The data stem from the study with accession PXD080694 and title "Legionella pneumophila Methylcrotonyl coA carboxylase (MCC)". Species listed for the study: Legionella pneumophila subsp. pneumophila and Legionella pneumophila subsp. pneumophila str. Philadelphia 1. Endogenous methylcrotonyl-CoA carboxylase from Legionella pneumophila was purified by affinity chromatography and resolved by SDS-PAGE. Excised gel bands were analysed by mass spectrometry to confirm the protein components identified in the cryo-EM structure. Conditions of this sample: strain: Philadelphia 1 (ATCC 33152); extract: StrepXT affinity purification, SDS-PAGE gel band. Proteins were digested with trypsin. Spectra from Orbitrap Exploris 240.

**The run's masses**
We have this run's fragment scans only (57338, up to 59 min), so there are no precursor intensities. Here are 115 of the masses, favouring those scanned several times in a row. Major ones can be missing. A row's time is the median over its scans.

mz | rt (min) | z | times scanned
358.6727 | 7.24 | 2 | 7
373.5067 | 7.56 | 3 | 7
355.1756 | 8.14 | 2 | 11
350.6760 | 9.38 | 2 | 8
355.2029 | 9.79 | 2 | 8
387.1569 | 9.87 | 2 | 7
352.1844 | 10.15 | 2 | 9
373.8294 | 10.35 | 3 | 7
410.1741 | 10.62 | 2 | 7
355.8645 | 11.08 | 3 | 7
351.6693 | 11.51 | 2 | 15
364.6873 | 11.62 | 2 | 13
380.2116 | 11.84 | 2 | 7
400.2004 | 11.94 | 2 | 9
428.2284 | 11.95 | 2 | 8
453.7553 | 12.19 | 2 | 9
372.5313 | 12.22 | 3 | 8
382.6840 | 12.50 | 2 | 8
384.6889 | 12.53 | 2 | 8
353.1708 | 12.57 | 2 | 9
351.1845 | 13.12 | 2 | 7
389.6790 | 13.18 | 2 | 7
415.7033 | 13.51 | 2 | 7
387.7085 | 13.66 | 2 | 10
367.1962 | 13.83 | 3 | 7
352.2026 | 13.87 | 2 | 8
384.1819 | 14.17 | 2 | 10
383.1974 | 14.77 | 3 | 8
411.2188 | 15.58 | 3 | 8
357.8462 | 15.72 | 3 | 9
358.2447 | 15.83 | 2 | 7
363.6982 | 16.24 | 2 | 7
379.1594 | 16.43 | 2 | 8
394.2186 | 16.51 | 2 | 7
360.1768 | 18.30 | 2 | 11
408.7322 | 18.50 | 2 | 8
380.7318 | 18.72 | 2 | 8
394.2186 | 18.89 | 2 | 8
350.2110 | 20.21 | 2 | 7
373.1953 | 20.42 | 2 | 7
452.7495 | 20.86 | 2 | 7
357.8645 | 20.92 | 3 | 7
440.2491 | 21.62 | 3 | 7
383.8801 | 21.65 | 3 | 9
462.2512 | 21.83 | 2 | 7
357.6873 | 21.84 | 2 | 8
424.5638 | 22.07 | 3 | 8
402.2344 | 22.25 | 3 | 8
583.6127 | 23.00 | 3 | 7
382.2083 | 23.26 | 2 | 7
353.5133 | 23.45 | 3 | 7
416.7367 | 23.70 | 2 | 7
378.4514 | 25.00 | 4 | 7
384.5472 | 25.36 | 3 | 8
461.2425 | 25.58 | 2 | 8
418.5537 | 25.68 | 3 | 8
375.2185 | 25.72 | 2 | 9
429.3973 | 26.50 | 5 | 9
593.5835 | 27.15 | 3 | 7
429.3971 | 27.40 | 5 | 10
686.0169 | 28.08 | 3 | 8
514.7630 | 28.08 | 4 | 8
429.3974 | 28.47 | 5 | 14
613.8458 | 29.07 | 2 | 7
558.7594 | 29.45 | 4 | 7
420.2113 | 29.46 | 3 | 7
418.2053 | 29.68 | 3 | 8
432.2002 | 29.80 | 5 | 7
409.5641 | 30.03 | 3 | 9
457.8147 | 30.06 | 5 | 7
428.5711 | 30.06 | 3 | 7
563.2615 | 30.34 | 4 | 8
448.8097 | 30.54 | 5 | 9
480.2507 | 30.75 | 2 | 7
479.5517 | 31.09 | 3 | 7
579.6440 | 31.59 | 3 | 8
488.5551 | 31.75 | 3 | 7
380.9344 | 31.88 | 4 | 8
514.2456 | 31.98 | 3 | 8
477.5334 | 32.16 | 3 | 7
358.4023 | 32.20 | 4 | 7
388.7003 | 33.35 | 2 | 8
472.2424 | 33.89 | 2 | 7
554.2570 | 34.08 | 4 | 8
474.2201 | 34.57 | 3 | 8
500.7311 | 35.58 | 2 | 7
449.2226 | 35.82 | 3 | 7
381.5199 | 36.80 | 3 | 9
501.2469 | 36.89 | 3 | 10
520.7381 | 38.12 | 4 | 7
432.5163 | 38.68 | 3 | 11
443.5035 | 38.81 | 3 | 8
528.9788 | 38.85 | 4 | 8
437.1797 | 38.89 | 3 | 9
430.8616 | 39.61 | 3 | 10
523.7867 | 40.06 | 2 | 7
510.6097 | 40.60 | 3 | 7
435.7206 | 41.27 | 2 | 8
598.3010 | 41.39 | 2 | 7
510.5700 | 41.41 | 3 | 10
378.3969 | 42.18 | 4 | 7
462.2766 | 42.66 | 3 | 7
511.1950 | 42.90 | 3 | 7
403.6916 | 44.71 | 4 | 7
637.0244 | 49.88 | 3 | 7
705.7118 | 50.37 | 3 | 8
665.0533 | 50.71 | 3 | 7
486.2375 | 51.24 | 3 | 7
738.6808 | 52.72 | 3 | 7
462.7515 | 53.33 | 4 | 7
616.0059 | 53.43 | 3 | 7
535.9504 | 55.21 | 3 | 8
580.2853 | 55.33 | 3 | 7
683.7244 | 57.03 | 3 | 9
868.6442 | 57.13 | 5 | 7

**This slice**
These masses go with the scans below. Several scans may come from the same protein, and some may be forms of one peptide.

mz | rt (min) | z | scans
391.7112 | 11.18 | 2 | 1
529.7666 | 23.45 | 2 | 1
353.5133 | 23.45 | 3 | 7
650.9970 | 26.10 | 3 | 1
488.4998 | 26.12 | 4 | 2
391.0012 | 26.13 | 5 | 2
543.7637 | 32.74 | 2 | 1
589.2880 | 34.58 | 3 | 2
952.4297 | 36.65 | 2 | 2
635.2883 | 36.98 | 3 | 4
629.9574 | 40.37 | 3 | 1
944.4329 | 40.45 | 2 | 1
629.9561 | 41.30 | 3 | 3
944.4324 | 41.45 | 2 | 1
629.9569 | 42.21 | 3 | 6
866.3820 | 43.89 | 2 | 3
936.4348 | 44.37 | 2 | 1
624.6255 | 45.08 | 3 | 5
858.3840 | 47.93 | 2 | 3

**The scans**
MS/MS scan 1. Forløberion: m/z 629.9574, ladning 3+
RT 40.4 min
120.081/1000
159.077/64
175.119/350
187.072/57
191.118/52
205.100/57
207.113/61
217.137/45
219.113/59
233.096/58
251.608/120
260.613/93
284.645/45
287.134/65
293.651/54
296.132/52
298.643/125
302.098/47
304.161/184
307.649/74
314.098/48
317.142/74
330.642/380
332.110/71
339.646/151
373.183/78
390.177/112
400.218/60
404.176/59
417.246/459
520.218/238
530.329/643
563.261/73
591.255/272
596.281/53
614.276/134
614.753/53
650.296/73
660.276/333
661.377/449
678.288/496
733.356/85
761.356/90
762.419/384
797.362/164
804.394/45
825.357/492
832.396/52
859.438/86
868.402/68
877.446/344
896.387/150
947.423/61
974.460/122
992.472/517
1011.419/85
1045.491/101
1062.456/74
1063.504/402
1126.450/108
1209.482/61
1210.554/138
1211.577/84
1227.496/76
Peptide: RESM[Oxidation]ASFADDTMIIER, probability 0.99
From: Biotin carboxylase (lpg1829, Q5ZUG9)
Fragment assignments: immonium F = 120.08, internal-AS = 159.08, y1+ = 175.12, internal-AD = 187.07, internal-FA-CO = 191.12, internal-TM-CO = 205.10, internal-FA = 219.11, internal-TM = 233.10, b4-H2O++ = 251.61, b4++ = 260.61, y2-NH3+ = 287.13, b5++ = 296.13, internal-ADD = 302.10, y2+ = 304.16, internal-DDT-H2O = 314.10, b6-H2O++ = 330.64, internal-DDT = 332.11, b6++ = 339.65, b3+ = 373.18, y3-NH3+ = 400.22, b7-H2O++ = 404.18, y3+ = 417.25, b4+ = 520.22, y4+ = 530.33, a5+ = 563.26, b5+ = 591.26, a6+ = 650.30, b6-H2O+ = 660.28, y5+ = 661.38, b6+ = 678.29, b7-CH4SO+ = 761.36, y6+ = 762.42, a7+ = 797.36, b7+ = 825.36, b8-CH4SO+ = 832.40, y7-H2O+ = 859.44, a8+ = 868.40, y7+ = 877.45, b8+ = 896.39, b9-CH4SO+ = 947.42, y8-H2O+ = 974.46, y8+ = 992.47, b9+ = 1011.42, y9-H2O+ = 1045.49, b10-CH4SO+ = 1062.46, y9+ = 1063.50, b10+ = 1126.45, b11-H2O+ = 1209.48, b11+ = 1227.50

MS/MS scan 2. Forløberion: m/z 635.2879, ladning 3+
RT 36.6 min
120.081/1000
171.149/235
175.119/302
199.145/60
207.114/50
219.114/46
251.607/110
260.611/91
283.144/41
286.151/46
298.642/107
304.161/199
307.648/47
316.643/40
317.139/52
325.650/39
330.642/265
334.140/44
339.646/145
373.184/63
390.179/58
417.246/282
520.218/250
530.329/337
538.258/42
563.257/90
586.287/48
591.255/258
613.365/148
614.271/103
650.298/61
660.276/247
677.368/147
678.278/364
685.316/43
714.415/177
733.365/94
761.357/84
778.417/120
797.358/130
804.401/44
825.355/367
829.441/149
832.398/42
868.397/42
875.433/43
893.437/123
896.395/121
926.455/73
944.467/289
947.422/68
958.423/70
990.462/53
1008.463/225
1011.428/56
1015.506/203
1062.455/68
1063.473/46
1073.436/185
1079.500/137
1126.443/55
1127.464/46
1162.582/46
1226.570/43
Compared with scan 1, this peptide measures about 15.99 Da heavier. The peaks in common include scan 1's b7+, b8+, b9+, b10+, y1+, y2+, y3+ and y4+. Shifted by that mass: scan 1's y5+ to 677.37, y6+ to 778.42, y7+ to 893.44, y8+ to 1008.46, y9+ to 1079.50.
Peptide: RESM[Oxidation]ASFADDTM[Oxidation]IIER, probability 0.99
From: Biotin carboxylase (lpg1829, Q5ZUG9)
Fragment assignments: immonium F = 120.08, y1+ = 175.12, internal-FA = 219.11, b4-H2O++ = 251.61, b4++ = 260.61, b2+ = 286.15, y2+ = 304.16, b6-H2O++ = 330.64, internal-FAD = 334.14, b6++ = 339.65, b3+ = 373.18, y3+ = 417.25, b4+ = 520.22, y4+ = 530.33, a5+ = 563.26, b5+ = 591.26, y5-CH4SO+ = 613.37, b6-H2O+ = 660.28, y5+ = 677.37, b6+ = 678.28, y6-CH4SO+ = 714.42, b7-CH4SO+ = 761.36, y6+ = 778.42, a7+ = 797.36, b7+ = 825.36, y7-CH4SO+ = 829.44, b8-CH4SO+ = 832.40, a8+ = 868.40, y7-H2O+ = 875.43, y7+ = 893.44, b8+ = 896.40, y8-CH4SO+ = 944.47, b9-CH4SO+ = 947.42, y8-H2O+ = 990.46, y8+ = 1008.46, b9+ = 1011.43, y9-CH4SO+ = 1015.51, b10-CH4SO+ = 1062.46, y9+ = 1079.50, b10+ = 1126.44, y10+ = 1226.57

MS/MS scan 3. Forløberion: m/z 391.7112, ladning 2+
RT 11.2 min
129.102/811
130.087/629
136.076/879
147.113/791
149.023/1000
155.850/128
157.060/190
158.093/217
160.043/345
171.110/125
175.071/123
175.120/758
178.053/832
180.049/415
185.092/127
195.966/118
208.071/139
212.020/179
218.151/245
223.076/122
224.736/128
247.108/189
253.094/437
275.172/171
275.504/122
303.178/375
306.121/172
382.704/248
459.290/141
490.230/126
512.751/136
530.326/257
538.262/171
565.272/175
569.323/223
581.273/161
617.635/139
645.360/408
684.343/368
Peptide: HDALAGAK, probability 0.99
From: Biotin carboxylase (lpg1829, Q5ZUG9)
Fragment assignments: y1-H2O+ = 129.10, y1-NH3+ = 130.09, y1+ = 147.11, y2+ = 218.15, b2+ = 253.09, y3+ = 275.17, b3-H2O+ = 306.12, prec-H2O++ = 382.70, y5+ = 459.29, y6+ = 530.33, b6+ = 565.27, y7+ = 645.36

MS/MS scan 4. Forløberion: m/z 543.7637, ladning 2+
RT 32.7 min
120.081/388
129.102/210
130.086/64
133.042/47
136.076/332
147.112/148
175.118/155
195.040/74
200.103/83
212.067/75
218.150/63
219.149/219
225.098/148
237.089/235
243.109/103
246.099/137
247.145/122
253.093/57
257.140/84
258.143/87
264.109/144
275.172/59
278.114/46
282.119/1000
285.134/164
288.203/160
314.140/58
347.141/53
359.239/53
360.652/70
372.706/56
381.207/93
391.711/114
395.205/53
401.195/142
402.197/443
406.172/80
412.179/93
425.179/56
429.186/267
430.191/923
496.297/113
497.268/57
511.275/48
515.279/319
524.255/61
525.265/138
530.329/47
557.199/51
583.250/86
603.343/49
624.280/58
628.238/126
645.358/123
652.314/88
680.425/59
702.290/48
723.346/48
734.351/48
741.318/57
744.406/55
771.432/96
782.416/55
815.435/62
Compared with scan 3, the neutral mass is about 304.10 Da heavier. The peaks in common include that scan's y1+, y2+, y3+, y6+ and y7+. Moved by the same mass: scan 3's b2+ to 557.20 (b4+ here).
Peptide: [Formyl]-EFHDALAGAK, probability 0.70
From: Biotin carboxylase (lpg1829, Q5ZUG9), if the peptide is right
Fragment assignments: immonium F = 120.08, y1-H2O+ = 129.10, y1-NH3+ = 130.09, y1+ = 147.11, y2+ = 218.15, y3-NH3+ = 258.14, y3+ = 275.17, y8++ = 391.71, y6+ = 530.33, b4+ = 557.20, b5+ = 628.24, y7+ = 645.36, b6+ = 741.32, y8+ = 782.42

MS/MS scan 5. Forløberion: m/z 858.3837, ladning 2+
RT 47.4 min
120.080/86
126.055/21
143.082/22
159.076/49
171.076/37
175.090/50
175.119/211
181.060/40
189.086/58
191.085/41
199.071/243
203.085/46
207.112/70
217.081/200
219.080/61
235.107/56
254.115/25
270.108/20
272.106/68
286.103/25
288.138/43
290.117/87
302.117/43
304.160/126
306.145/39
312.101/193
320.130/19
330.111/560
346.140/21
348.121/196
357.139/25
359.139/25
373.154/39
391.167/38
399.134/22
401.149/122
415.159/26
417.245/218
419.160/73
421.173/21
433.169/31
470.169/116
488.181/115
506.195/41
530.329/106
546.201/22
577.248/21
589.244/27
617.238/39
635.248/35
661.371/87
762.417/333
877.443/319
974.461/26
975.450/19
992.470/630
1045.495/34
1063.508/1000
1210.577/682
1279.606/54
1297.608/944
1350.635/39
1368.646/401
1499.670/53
Against scan 1, the neutral mass is about 172.10 Da lighter. The peaks in common include that scan's y2+, y3+, y4+, y5+, y6+, y7+, y8+ and y9+. Moved by the same mass: that scan's b4+ to 348.12 (b3+ here), b5+ to 419.16 (b4+ here), b6+ to 506.20 (b5+ here).
Peptide: ESMASFADDTMIIER, probability 0.99
From: Biotin carboxylase (lpg1829, Q5ZUG9)
Fragment assignments: immonium F = 120.08, internal-AS = 159.08, internal-MA-CO = 175.09, y1+ = 175.12, a2+ = 189.09, internal-SM-CO = 191.09, b2-H2O+ = 199.07, internal-MA = 203.09, internal-SF-CO = 207.11, b2+ = 217.08, internal-SM = 219.08, internal-SF = 235.11, internal-SMA-H2O = 272.11, internal-SMA = 290.12, y2+ = 304.16, internal-ASF = 306.15, a3+ = 320.13, b3-H2O+ = 330.11, b3+ = 348.12, a4+ = 391.17, b4-H2O+ = 401.15, y3+ = 417.25, b4+ = 419.16, internal-SFAD = 421.17, b5-H2O+ = 488.18, b5+ = 506.20, y4+ = 530.33, b6-H2O+ = 635.25, y5+ = 661.37, y6+ = 762.42, y7+ = 877.44, y8-H2O+ = 974.46, y8-NH3+ = 975.45, y8+ = 992.47, y9-H2O+ = 1045.50, y9+ = 1063.51, y10+ = 1210.58, y11-H2O+ = 1279.61, y11+ = 1297.61, y12-H2O+ = 1350.64, y12+ = 1368.65

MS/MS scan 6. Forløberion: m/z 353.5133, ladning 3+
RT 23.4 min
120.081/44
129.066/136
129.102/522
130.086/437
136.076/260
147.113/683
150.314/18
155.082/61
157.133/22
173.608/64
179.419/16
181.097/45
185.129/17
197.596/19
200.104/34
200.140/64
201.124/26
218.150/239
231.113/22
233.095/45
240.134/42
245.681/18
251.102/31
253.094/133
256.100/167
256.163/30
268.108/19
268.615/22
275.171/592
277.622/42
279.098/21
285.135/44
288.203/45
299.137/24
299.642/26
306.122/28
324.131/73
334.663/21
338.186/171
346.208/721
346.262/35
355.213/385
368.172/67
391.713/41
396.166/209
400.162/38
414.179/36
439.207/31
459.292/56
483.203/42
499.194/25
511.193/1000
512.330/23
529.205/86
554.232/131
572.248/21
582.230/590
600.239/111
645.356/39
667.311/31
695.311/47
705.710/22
Relative to scan 3, the neutral mass is about 276.11 Da heavier. Recurring here: scan 3's y1+, y2+, y3+, y5+ and y7+. Moved by the same mass: scan 3's b2+ to 529.21 (b4+ here).
Peptide: EFHDALAGAK, probability 0.99
From: Biotin carboxylase (lpg1829, Q5ZUG9)
Fragment assignments: immonium F = 120.08, internal-AG = 129.07, y1-H2O+ = 129.10, y1-NH3+ = 130.09, y1+ = 147.11, internal-AL-CO = 157.13, y4++ = 173.61, internal-AL = 185.13, internal-AGA = 200.10, y2-H2O+ = 200.14, y2-NH3+ = 201.12, y2+ = 218.15, internal-HD = 253.09, b4-H2O++ = 256.10, internal-ALA = 256.16, y3+ = 275.17, internal-FH = 285.14, internal-HDA = 324.13, y4+ = 346.21, y8++ = 391.71, b3-H2O+ = 396.17, internal-FHD = 400.16, b3+ = 414.18, y5+ = 459.29, b4-H2O+ = 511.19, b4+ = 529.21, a5+ = 572.25, b5-H2O+ = 582.23, b5+ = 600.24, y7+ = 645.36, b6-H2O+ = 695.31

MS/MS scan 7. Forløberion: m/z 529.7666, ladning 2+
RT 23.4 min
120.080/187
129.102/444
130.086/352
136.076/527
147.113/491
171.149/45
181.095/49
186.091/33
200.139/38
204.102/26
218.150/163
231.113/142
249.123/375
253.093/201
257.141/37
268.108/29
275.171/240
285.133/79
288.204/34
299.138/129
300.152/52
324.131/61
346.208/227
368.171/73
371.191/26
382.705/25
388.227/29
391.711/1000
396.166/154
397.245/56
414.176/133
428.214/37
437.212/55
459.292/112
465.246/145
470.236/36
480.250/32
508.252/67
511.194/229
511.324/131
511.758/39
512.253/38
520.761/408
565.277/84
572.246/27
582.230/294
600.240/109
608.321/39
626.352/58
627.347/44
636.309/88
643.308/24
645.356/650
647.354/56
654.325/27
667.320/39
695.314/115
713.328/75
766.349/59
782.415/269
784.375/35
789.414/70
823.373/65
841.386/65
Same neutral mass as scan 6, at another charge and at about the same time. Recurring here: scan 6's b5+, y1+, y2+, y3+, y4+, y5+, y7+ and y8++.
Peptide: EFHDALAGAK, probability 0.99
From: Biotin carboxylase (lpg1829, Q5ZUG9)
Fragment assignments: immonium F = 120.08, y1-H2O+ = 129.10, y1-NH3+ = 130.09, y1+ = 147.11, y2-H2O+ = 200.14, y2+ = 218.15, a2+ = 249.12, internal-HD = 253.09, internal-FH-CO = 257.14, y3+ = 275.17, internal-FH = 285.13, internal-HDA = 324.13, y4+ = 346.21, internal-DALA = 371.19, y8-H2O++ = 382.71, y8++ = 391.71, b3-H2O+ = 396.17, b3+ = 414.18, internal-HDAL = 437.21, y5+ = 459.29, y9++ = 465.25, b4-H2O+ = 511.19, prec-H2O++ = 520.76, a5+ = 572.25, b5-H2O+ = 582.23, b5+ = 600.24, y7-H2O+ = 627.35, y7+ = 645.36, b6-H2O+ = 695.31, b6+ = 713.33, b7-H2O+ = 766.35, y8+ = 782.42, b8-H2O+ = 823.37, b8+ = 841.39

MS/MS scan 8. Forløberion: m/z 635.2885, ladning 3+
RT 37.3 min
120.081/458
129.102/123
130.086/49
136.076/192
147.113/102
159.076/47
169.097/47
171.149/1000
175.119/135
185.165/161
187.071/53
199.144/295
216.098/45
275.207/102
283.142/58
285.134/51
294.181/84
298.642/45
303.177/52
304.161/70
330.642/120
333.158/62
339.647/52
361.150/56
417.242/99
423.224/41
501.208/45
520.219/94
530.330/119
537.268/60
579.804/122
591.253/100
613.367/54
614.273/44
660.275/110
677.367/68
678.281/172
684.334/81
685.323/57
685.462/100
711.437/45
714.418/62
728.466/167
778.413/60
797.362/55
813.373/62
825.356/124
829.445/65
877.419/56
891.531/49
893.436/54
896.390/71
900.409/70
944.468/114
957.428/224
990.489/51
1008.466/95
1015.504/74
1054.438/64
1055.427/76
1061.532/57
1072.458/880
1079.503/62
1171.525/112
Same precursor as scan 2. The peaks in common include scan 2's y2+, y3+, y4+, y5+, y6+, y7+, y8+ and y9+.
Peptide: RESM[Oxidation]ASFADDTM[Oxidation]IIER, probability 0.99
From: Biotin carboxylase (lpg1829, Q5ZUG9)
Fragment assignments: immonium F = 120.08, y1+ = 175.12, y2+ = 304.16, b6-H2O++ = 330.64, b6++ = 339.65, y3+ = 417.24, b4+ = 520.22, y4+ = 530.33, b5+ = 591.25, y5-CH4SO+ = 613.37, b6-H2O+ = 660.28, y5+ = 677.37, b6+ = 678.28, y6-CH4SO+ = 714.42, y6+ = 778.41, a7+ = 797.36, b7+ = 825.36, y7-CH4SO+ = 829.45, y7+ = 893.44, b8+ = 896.39, y8-CH4SO+ = 944.47, y8+ = 1008.47, y9-CH4SO+ = 1015.50, y9+ = 1079.50

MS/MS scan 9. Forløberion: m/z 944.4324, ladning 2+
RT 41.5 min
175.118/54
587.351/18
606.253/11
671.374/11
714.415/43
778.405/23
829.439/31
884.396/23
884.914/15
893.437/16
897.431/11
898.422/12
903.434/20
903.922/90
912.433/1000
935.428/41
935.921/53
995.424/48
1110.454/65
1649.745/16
Compared with scan 2, the neutral mass is about 15.99 Da lighter. Recurring here: scan 2's y1+, y6+ and y7+. Shifted by that mass: scan 2's b9+ to 995.42, b10+ to 1110.45.
Peptide: RESMASFADDTM[Oxidation]IIER, probability 0.90
From: Biotin carboxylase (lpg1829, Q5ZUG9)
Fragment assignments: y1+ = 175.12, b11++ = 606.25, y6-CH4SO+ = 714.42, y6+ = 778.41, y7-CH4SO+ = 829.44, y7+ = 893.44, prec-CH4SO++ = 912.43, prec-H2O++ = 935.43, prec-NH3++ = 935.92, b9+ = 995.42, b10+ = 1110.45, b15-CH4SO+ = 1649.75

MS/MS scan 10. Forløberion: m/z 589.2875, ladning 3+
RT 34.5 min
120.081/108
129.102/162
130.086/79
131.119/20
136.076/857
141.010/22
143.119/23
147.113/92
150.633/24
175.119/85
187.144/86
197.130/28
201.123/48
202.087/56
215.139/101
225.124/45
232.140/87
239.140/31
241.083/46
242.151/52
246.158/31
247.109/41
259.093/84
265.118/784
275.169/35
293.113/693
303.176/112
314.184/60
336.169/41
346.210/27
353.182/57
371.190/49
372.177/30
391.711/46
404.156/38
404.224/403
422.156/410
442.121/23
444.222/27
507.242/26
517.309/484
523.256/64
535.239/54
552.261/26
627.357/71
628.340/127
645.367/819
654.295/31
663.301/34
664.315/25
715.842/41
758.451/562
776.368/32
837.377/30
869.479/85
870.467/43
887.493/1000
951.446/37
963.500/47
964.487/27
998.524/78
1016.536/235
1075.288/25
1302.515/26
Relative to scan 7, the neutral mass is about 707.32 Da heavier. Shared peaks include that scan's y1+, y3+, y4+, y7+ and y8++.
Peptide: [Formyl]-AVHDEKEFHDALAGAK, probability 0.80
From: Biotin carboxylase (lpg1829, Q5ZUG9), if the peptide is right
Fragment assignments: immonium F = 120.08, y1-H2O+ = 129.10, y1-NH3+ = 130.09, y1+ = 147.11, y2-NH3+ = 201.12, y3+ = 275.17, b3+ = 336.17, y4+ = 346.21, y8++ = 391.71, y14+++ = 523.26, y7-H2O+ = 627.36, y7-NH3+ = 628.34, y7+ = 645.37, b11++ = 654.30, y13++ = 715.84, b7+ = 837.38

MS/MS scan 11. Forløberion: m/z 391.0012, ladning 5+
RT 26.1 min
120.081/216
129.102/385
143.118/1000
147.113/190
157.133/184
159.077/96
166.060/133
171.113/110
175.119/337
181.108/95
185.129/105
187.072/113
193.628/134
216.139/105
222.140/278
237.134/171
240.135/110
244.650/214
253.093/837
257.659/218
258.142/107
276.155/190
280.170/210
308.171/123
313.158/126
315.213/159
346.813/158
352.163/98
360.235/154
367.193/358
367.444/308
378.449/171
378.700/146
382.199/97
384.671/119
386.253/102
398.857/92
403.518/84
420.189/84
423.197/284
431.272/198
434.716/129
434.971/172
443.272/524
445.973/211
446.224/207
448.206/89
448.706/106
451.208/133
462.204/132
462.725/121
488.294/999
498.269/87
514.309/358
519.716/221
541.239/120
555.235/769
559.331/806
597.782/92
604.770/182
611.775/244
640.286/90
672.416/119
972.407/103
Peptide: AVHDEKEFHDALAGAK[Carbamidomethyl]R, probability 0.90
From: Biotin carboxylase (lpg1829, Q5ZUG9)
Fragment assignments: immonium F = 120.08, a2+ = 143.12, b2+ = 171.11, y1+ = 175.12, y3++ = 216.14, y4++ = 244.65, y5++ = 280.17, b3+ = 308.17, internal-VHD = 352.16, y2+ = 360.24, b10+++ = 403.52, b4+ = 423.20, y3+ = 431.27, y4+ = 488.29, y9++ = 498.27, y5+ = 559.33, b10++ = 604.77, b11++ = 640.29, y6+ = 672.42

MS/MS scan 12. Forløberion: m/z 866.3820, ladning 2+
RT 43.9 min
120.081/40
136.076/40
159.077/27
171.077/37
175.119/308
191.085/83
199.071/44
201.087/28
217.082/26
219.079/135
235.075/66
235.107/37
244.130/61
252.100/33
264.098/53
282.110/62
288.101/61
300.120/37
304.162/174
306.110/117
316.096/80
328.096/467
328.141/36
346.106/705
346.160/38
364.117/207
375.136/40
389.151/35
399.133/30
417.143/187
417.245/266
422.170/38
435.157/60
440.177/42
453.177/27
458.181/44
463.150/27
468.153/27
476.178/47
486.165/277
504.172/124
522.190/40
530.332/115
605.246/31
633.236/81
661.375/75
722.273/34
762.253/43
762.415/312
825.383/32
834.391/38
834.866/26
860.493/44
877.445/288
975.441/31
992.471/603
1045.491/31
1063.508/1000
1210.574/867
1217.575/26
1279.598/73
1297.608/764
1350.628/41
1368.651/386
Compared with scan 5, this peptide measures about 16.00 Da heavier. Shared peaks include scan 5's y5+, y6+, y7+, y8+, y9+, y10+, y11+ and y12+. Moved by the same mass: scan 5's b3+ to 364.12, b4+ to 435.16, b5+ to 522.19.
Peptide: ESM[Oxidation]ASFADDTMIIER, probability 0.99
From: Biotin carboxylase (lpg1829, Q5ZUG9)
Fragment assignments: immonium F = 120.08, internal-AS = 159.08, y1+ = 175.12, internal-M[Oxidation]A-CO = 191.09, b2-H2O+ = 199.07, b2+ = 217.08, internal-M[Oxidation]A = 219.08, internal-SM[Oxidation] = 235.08, internal-SF = 235.11, internal-SM[Oxidation]A-H2O = 288.10, b3-CH4SO+ = 300.12, y2+ = 304.16, internal-SM[Oxidation]A = 306.11, b3-H2O+ = 346.11, b3+ = 364.12, b4-H2O+ = 417.14, y3+ = 417.25, b4+ = 435.16, internal-M[Oxidation]ASF = 453.18, internal-DDTM = 463.15, b5-H2O+ = 504.17, b5+ = 522.19, y4+ = 530.33, y5+ = 661.38, b7-H2O+ = 722.27, y6+ = 762.42, y7+ = 877.45, y8-NH3+ = 975.44, y8+ = 992.47, y9-H2O+ = 1045.49, y9+ = 1063.51, y10+ = 1210.57, y11-H2O+ = 1279.60, y11+ = 1297.61, y12-H2O+ = 1350.63, y12+ = 1368.65

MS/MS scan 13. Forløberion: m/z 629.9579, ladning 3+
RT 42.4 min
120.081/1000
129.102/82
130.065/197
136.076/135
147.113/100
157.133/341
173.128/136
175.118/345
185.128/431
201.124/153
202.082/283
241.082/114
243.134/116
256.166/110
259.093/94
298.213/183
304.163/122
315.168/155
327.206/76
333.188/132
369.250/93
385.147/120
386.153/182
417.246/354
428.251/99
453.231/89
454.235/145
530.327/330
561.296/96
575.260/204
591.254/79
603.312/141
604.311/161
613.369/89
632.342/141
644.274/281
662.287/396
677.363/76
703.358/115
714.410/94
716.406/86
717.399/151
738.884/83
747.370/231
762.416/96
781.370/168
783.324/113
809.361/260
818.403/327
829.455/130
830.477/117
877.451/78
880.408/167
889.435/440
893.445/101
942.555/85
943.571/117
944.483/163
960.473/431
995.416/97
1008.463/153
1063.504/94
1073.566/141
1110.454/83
The same precursor as scan 1, but 2 min later. A modification may sit on another residue here, which would move the fragments between the two sites. Shared peaks include that scan's y1+, y2+, y3+ and y4+.
Peptide: RESMASFADDTM[Oxidation]IIER, probability 0.99
From: Biotin carboxylase (lpg1829, Q5ZUG9)
Fragment assignments: immonium F = 120.08, y1+ = 175.12, y2+ = 304.16, y3+ = 417.25, y4+ = 530.33, b5+ = 575.26, y5-CH4SO+ = 613.37, b6-H2O+ = 644.27, b6+ = 662.29, y5+ = 677.36, y6-CH4SO+ = 714.41, a7+ = 781.37, b7+ = 809.36, b8+ = 880.41, y7+ = 893.45, b9+ = 995.42, y8+ = 1008.46, b10+ = 1110.45
Probable co-eluting peptide: SNILLIGPTGSGK, 2+, precursor 628.86. Ions: y1+ = 147.11, b2+ = 202.08, b3+ = 315.17, b4+ = 428.25, y7+ = 603.31, y10+ = 942.56

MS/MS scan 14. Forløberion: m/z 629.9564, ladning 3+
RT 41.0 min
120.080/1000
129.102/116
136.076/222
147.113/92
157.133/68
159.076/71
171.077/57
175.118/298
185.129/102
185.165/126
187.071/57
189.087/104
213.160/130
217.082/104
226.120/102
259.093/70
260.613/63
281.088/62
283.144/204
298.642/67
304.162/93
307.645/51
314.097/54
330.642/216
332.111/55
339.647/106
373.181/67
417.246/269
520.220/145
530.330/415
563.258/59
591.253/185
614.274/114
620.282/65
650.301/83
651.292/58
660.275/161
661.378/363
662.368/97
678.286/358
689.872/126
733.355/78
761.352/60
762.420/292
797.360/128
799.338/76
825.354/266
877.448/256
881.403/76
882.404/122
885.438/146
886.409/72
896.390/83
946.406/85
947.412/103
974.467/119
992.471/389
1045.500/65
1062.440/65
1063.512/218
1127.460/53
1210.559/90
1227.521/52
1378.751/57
Same precursor as scan 1. Recurring here: that scan's y2+, y3+, y4+, y5+, y6+, y7+, y8+ and y9+.
Peptide: RESM[Oxidation]ASFADDTMIIER, probability 0.99
From: Biotin carboxylase (lpg1829, Q5ZUG9)
Fragment assignments: immonium F = 120.08, internal-AS = 159.08, y1+ = 175.12, internal-AD = 187.07, internal-ES-CO = 189.09, internal-ES = 217.08, b4++ = 260.61, y2+ = 304.16, internal-DDT-H2O = 314.10, b6-H2O++ = 330.64, internal-DDT = 332.11, b6++ = 339.65, b3+ = 373.18, y3+ = 417.25, b4+ = 520.22, y4+ = 530.33, a5+ = 563.26, b5+ = 591.25, b6-H2O+ = 660.28, y5+ = 661.38, b6+ = 678.29, y6+ = 762.42, a7+ = 797.36, b7+ = 825.35, y7+ = 877.45, b8+ = 896.39, y8-H2O+ = 974.47, y8+ = 992.47, y9-H2O+ = 1045.50, y9+ = 1063.51, y10+ = 1210.56

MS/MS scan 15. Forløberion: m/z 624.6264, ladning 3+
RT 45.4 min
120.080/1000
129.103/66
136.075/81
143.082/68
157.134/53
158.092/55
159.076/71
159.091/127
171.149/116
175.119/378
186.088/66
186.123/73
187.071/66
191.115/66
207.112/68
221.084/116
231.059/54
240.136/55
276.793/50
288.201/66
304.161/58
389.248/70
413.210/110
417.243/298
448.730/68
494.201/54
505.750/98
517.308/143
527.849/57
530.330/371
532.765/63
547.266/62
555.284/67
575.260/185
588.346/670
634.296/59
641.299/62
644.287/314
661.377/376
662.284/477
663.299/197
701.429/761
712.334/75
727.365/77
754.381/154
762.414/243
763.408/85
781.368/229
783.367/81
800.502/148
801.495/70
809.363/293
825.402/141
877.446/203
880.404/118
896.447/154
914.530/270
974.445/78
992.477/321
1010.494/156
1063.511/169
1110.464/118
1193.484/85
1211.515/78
Relative to scan 14, the neutral mass is about 15.99 Da lighter. Recurring here: scan 14's y2+, y3+, y4+, y5+, y6+, y7+, y8+ and y9+. Shifted by that mass: that scan's b5+ to 575.26, b6+ to 662.28, b7+ to 809.36, b8+ to 880.40.
Peptide: RESMASFADDTMIIER, probability 0.99
From: Biotin carboxylase (lpg1829, Q5ZUG9)
Fragment assignments: immonium F = 120.08, y1-NH3+ = 158.09, internal-AS = 159.08, y1+ = 175.12, internal-AD = 187.07, internal-DD = 231.06, y2+ = 304.16, y3+ = 417.24, y4+ = 530.33, a5+ = 547.27, b5+ = 575.26, a6+ = 634.30, b6-H2O+ = 644.29, y5+ = 661.38, b6+ = 662.28, y6+ = 762.41, a7+ = 781.37, b7+ = 809.36, y7+ = 877.45, b8+ = 880.40, y8-H2O+ = 974.45, y8+ = 992.48, y9+ = 1063.51, b10+ = 1110.46, b11-H2O+ = 1193.48, b11+ = 1211.52

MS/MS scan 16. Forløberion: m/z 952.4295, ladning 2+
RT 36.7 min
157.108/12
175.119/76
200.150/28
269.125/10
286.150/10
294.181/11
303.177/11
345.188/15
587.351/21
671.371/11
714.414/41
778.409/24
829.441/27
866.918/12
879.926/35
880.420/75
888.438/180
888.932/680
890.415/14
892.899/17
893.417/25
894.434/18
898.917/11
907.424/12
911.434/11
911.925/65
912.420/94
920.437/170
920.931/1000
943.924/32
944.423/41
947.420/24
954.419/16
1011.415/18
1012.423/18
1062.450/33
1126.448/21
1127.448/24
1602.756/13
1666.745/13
The same neutral mass as scan 2, at another charge and at about the same time. Recurring here: that scan's b2+, b9+, b10+, y1+ and y6+.
Peptide: RESM[Oxidation]ASFADDTM[Oxidation]IIER, probability 0.90
From: Biotin carboxylase (lpg1829, Q5ZUG9)
Fragment assignments: y1-H2O+ = 157.11, y1+ = 175.12, b2-NH3+ = 269.13, b2+ = 286.15, a3+ = 345.19, y6-CH4SO+ = 714.41, y6+ = 778.41, y7-CH4SO+ = 829.44, b9-CH4SO+ = 947.42, b9+ = 1011.42, b9+ iso1 = 1012.42, b10-CH4SO+ = 1062.45, b10+ = 1126.45, b10+ iso1 = 1127.45

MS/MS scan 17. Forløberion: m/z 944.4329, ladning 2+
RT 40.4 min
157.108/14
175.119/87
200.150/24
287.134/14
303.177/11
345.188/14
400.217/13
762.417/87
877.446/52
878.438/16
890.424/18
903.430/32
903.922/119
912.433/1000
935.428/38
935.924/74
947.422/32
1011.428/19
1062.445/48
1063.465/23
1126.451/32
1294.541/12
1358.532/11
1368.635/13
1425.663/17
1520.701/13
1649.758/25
The same neutral mass as scan 1, in a different charge state and at about the same time. Shared peaks include that scan's b9+, b10+, y1+, y6+ and y7+.
Peptide: RESM[Oxidation]ASFADDTMIIER, probability 0.90
From: Biotin carboxylase (lpg1829, Q5ZUG9)
Fragment assignments: y1-H2O+ = 157.11, y1+ = 175.12, y2-NH3+ = 287.13, a3+ = 345.19, y3-NH3+ = 400.22, y6+ = 762.42, y7+ = 877.45, prec-CH4SO++ = 912.43, prec-H2O++ = 935.43, prec-NH3++ = 935.92, b9-CH4SO+ = 947.42, b9+ = 1011.43, b10-CH4SO+ = 1062.45, b10+ = 1126.45, b12-CH4SO+ = 1294.54, b12+ = 1358.53, y12+ = 1368.64, b14-CH4SO+ = 1520.70

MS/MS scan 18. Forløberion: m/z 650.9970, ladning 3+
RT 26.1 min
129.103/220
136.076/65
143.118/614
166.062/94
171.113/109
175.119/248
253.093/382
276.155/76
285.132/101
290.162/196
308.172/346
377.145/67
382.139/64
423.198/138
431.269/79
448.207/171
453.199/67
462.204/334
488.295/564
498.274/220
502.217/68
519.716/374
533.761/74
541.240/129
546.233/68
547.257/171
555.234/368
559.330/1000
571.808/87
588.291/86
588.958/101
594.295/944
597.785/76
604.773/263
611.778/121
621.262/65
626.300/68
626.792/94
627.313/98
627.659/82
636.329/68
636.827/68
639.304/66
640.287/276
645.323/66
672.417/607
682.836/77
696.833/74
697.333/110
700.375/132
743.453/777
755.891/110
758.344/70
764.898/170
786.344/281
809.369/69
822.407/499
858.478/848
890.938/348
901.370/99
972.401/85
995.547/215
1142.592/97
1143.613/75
Same neutral mass as scan 11, at another charge and at about the same time. Recurring here: scan 11's b10++, b11++, y1+, y3+, y4+, y5+, y6+ and y9++.
Peptide: AVHDEKEFHDALAGAK[Carbamidomethyl]R, probability 0.70
From: Biotin carboxylase (lpg1829, Q5ZUG9), if the peptide is right
Fragment assignments: a2+ = 143.12, b2+ = 171.11, y1+ = 175.12, internal-HD = 253.09, internal-FH = 285.13, b3-H2O+ = 290.16, b3+ = 308.17, internal-HDE = 382.14, b4+ = 423.20, y3+ = 431.27, y4+ = 488.30, y9++ = 498.27, internal-DEKE = 502.22, b9++ = 547.26, y5+ = 559.33, y10++ = 571.81, y15+++ = 594.30, b10++ = 604.77, y11-H2O++ = 627.31, y11++ = 636.33, y11++ iso1 = 636.83, b11++ = 640.29, prec-NH3+++ = 645.32, y6+ = 672.42, b12++ = 696.83, b12++ iso1 = 697.33, y12++ = 700.38, y7+ = 743.45, y13-H2O++ = 755.89, y13++ = 764.90, b7+ = 809.37, y14++ = 822.41, y8+ = 858.48, y15++ = 890.94, y9+ = 995.55, y10+ = 1142.59

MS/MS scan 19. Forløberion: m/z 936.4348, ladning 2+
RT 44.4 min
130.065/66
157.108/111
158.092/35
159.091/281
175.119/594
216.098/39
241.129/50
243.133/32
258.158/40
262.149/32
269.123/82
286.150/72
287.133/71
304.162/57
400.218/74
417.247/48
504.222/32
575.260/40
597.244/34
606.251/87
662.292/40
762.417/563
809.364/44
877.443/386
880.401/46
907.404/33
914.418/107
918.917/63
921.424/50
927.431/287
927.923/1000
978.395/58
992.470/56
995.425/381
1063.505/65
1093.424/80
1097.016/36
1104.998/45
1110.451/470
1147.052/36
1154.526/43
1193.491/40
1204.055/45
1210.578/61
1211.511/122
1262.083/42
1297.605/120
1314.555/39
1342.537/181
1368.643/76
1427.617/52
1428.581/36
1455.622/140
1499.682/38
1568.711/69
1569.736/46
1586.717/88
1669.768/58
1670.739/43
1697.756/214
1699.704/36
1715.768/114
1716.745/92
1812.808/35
The same neutral mass as scan 15, in a different charge state. Recurring here: scan 15's b11+, y1+, y2+, y3+, y6+, y7+, y8+ and y9+.
Peptide: RESMASFADDTMIIER, probability 0.99
From: Biotin carboxylase (lpg1829, Q5ZUG9)
Fragment assignments: y1-H2O+ = 157.11, y1-NH3+ = 158.09, y1+ = 175.12, internal-IE = 243.13, a2+ = 258.16, b2-NH3+ = 269.12, b2+ = 286.15, y2-NH3+ = 287.13, y2+ = 304.16, y3-NH3+ = 400.22, y3+ = 417.25, b4+ = 504.22, b5+ = 575.26, b11-H2O++ = 597.24, b11++ = 606.25, b6+ = 662.29, y6+ = 762.42, b7+ = 809.36, y7+ = 877.44, b8+ = 880.40, prec-H2O++ = 927.43, prec-NH3++ = 927.92, b9-NH3+ = 978.40, y8+ = 992.47, b9+ = 995.43, y9+ = 1063.51, b10-NH3+ = 1093.42, b10+ = 1110.45, b11-H2O+ = 1193.49, y10+ = 1210.58, b11+ = 1211.51, y11+ = 1297.61, b12+ = 1342.54, y12+ = 1368.64, b13+ = 1455.62, y13+ = 1499.68, b14+ = 1568.71, y14+ = 1586.72, b15+ = 1697.76, y15+ = 1715.77

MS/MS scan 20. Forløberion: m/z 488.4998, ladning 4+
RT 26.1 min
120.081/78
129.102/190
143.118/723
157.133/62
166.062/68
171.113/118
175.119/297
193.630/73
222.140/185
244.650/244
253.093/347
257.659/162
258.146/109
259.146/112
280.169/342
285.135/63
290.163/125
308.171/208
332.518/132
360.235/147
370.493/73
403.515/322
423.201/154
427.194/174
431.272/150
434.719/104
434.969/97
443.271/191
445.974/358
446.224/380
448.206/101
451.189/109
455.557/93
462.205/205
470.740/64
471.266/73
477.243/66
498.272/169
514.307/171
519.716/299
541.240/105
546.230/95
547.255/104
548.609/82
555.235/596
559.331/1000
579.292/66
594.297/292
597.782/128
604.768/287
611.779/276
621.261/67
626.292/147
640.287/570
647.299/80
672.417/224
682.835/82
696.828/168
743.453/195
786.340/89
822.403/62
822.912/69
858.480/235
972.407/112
Same neutral mass as scan 11, at another charge and at about the same time. Shared peaks include scan 11's y1+, y2+, y3+, y4++, y5+, y5++, y6+ and y9++.
Peptide: AVHDEKEFHDALAGAK[Carbamidomethyl]R, probability 0.90
From: Biotin carboxylase (lpg1829, Q5ZUG9)
Fragment assignments: immonium F = 120.08, a2+ = 143.12, b2+ = 171.11, y1+ = 175.12, y4++ = 244.65, internal-HD = 253.09, internal-EK = 258.15, y5++ = 280.17, internal-FH = 285.14, b3-H2O+ = 290.16, b3+ = 308.17, y9+++ = 332.52, y2+ = 360.24, b10+++ = 403.52, b4+ = 423.20, b11+++ = 427.19, y3+ = 431.27, y15++++ = 445.97, y15++++ iso1 = 446.22, y16++++ = 470.74, y4-NH3+ = 471.27, y9++ = 498.27, b9++ = 547.26, y14+++ = 548.61, y5+ = 559.33, y15+++ = 594.30, b10++ = 604.77, b11++ = 640.29, y6+ = 672.42, b12++ = 696.83, y7+ = 743.45, y14++ = 822.40, y14++ iso1 = 822.91, y8+ = 858.48

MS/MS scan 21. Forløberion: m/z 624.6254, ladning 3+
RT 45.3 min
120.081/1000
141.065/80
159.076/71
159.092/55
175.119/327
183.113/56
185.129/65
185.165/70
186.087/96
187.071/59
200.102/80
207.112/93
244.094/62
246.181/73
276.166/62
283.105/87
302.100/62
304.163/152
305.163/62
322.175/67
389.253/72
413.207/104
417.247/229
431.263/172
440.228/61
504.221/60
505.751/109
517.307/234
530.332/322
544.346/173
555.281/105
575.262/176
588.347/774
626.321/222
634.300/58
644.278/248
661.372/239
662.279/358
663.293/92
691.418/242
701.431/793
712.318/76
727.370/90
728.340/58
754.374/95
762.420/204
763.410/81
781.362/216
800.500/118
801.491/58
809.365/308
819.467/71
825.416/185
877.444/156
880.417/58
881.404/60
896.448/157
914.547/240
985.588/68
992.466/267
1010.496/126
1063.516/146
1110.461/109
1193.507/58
Same neutral mass as scan 19, in a different charge state. Shared peaks include scan 19's b10+, y1+, y2+, y3+, y6+, y7+, y8+ and y9+.
Peptide: RESMASFADDTMIIER, probability 0.99
From: Biotin carboxylase (lpg1829, Q5ZUG9)
Fragment assignments: immonium F = 120.08, internal-AS-H2O = 141.07, internal-AS = 159.08, y1+ = 175.12, internal-AD = 187.07, internal-ADD = 302.10, y2+ = 304.16, y3+ = 417.25, b4+ = 504.22, y4+ = 530.33, b5+ = 575.26, b6-H2O+ = 644.28, y5+ = 661.37, y6+ = 762.42, b7+ = 809.37, y7+ = 877.44, y8+ = 992.47, y9+ = 1063.52, b10+ = 1110.46, b11-H2O+ = 1193.51

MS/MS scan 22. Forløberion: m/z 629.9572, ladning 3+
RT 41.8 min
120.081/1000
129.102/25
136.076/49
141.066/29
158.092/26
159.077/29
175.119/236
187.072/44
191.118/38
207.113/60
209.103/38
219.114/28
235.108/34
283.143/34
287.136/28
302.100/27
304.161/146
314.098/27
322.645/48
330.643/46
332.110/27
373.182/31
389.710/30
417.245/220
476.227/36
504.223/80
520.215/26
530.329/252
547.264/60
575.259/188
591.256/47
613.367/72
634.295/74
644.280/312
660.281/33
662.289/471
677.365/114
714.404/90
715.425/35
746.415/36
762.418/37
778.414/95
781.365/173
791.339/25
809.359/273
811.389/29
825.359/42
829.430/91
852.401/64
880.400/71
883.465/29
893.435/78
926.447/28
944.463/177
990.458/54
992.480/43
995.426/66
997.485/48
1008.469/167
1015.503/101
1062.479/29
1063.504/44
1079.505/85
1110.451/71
The same neutral mass as scan 9, in a different charge state and at about the same time. Recurring here: that scan's b9+, b10+, y1+, y6+ and y7+.
Peptide: RESMASFADDTM[Oxidation]IIER, probability 0.99
From: Biotin carboxylase (lpg1829, Q5ZUG9)
Fragment assignments: immonium F = 120.08, internal-AS-H2O = 141.07, y1-NH3+ = 158.09, internal-AS = 159.08, y1+ = 175.12, internal-AD = 187.07, internal-FA-CO = 191.12, internal-SF-CO = 207.11, internal-FA = 219.11, internal-SF = 235.11, y2-NH3+ = 287.14, internal-ADD = 302.10, y2+ = 304.16, internal-DDT-H2O = 314.10, b6-H2O++ = 322.65, internal-DDT = 332.11, b3+ = 373.18, y6++ = 389.71, y3+ = 417.25, a4+ = 476.23, b4+ = 504.22, y4+ = 530.33, a5+ = 547.26, b5+ = 575.26, y5-CH4SO+ = 613.37, a6+ = 634.30, b6-H2O+ = 644.28, b6+ = 662.29, y5+ = 677.37, y6+ = 778.41, a7+ = 781.37, b7+ = 809.36, a8+ = 852.40, b8+ = 880.40, y7+ = 893.44, y8-CH4SO+ = 944.46, y8-H2O+ = 990.46, b9+ = 995.43, y8+ = 1008.47, y9-CH4SO+ = 1015.50, y9-NH3+ = 1062.48, y9+ = 1079.51, b10+ = 1110.45

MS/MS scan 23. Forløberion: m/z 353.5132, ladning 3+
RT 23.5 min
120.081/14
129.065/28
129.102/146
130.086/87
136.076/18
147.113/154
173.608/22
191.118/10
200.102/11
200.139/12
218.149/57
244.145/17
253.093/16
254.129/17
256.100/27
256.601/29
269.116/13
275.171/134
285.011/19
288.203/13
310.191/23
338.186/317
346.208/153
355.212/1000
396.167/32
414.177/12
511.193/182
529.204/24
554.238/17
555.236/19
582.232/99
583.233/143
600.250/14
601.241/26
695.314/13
Same precursor as scan 6 and at about the same time. Recurring here: scan 6's b3+, b4+, y1+, y2+, y3+, y4+ and y4++.
Peptide: EFHDALAGAK, probability 0.99
From: Biotin carboxylase (lpg1829, Q5ZUG9)
Fragment assignments: immonium F = 120.08, y1-H2O+ = 129.10, y1-NH3+ = 130.09, y1+ = 147.11, y4++ = 173.61, internal-AGA = 200.10, y2-H2O+ = 200.14, y2+ = 218.15, b4-H2O++ = 256.10, y3+ = 275.17, y4+ = 346.21, b3-H2O+ = 396.17, b3+ = 414.18, b4-H2O+ = 511.19, b4+ = 529.20, b5-H2O+ = 582.23, b6-H2O+ = 695.31

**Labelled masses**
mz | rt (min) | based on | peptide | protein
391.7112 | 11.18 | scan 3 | HDALAGAK | Biotin carboxylase (Q5ZUG9)
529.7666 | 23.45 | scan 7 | EFHDALAGAK | Biotin carboxylase (Q5ZUG9)
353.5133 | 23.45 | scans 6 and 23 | EFHDALAGAK | Biotin carboxylase (Q5ZUG9)
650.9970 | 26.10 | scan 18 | AVHDEKEFHDALAGAK[Carbamidomethyl]R (uncertain) | Biotin carboxylase (Q5ZUG9), if the peptide is right
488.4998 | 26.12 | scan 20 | AVHDEKEFHDALAGAK[Carbamidomethyl]R | Biotin carboxylase (Q5ZUG9)
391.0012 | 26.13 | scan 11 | AVHDEKEFHDALAGAK[Carbamidomethyl]R | Biotin carboxylase (Q5ZUG9)
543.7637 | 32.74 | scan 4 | [Formyl]-EFHDALAGAK (uncertain) | Biotin carboxylase (Q5ZUG9), if the peptide is right
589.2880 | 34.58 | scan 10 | [Formyl]-AVHDEKEFHDALAGAK (uncertain) | Biotin carboxylase (Q5ZUG9), if the peptide is right
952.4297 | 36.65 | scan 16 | RESM[Oxidation]ASFADDTM[Oxidation]IIER | Biotin carboxylase (Q5ZUG9)
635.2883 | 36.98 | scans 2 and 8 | RESM[Oxidation]ASFADDTM[Oxidation]IIER | Biotin carboxylase (Q5ZUG9)
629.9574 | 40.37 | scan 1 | RESM[Oxidation]ASFADDTMIIER | Biotin carboxylase (Q5ZUG9)
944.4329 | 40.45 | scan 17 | RESM[Oxidation]ASFADDTMIIER | Biotin carboxylase (Q5ZUG9)
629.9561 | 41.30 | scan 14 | RESM[Oxidation]ASFADDTMIIER | Biotin carboxylase (Q5ZUG9)
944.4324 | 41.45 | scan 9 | RESMASFADDTM[Oxidation]IIER | Biotin carboxylase (Q5ZUG9)
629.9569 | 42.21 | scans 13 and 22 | RESMASFADDTM[Oxidation]IIER | Biotin carboxylase (Q5ZUG9)
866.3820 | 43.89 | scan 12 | ESM[Oxidation]ASFADDTMIIER | Biotin carboxylase (Q5ZUG9)
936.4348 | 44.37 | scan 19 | RESMASFADDTMIIER | Biotin carboxylase (Q5ZUG9)
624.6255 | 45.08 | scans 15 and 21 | RESMASFADDTMIIER | Biotin carboxylase (Q5ZUG9)
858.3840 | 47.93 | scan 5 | ESMASFADDTMIIER | Biotin carboxylase (Q5ZUG9)

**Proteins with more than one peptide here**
- Scans 1, 2, 3, 5, 6, 7, 8, 9, 11, 12, 13, 14, 15, 16, 17, 19, 20, 21, 22 and 23: 5 peptides of Biotin carboxylase (lpg1829, Q5ZUG9). These scans cover residues 193-224 of its 677 residues. Scans 4, 10 and 18 may belong here too.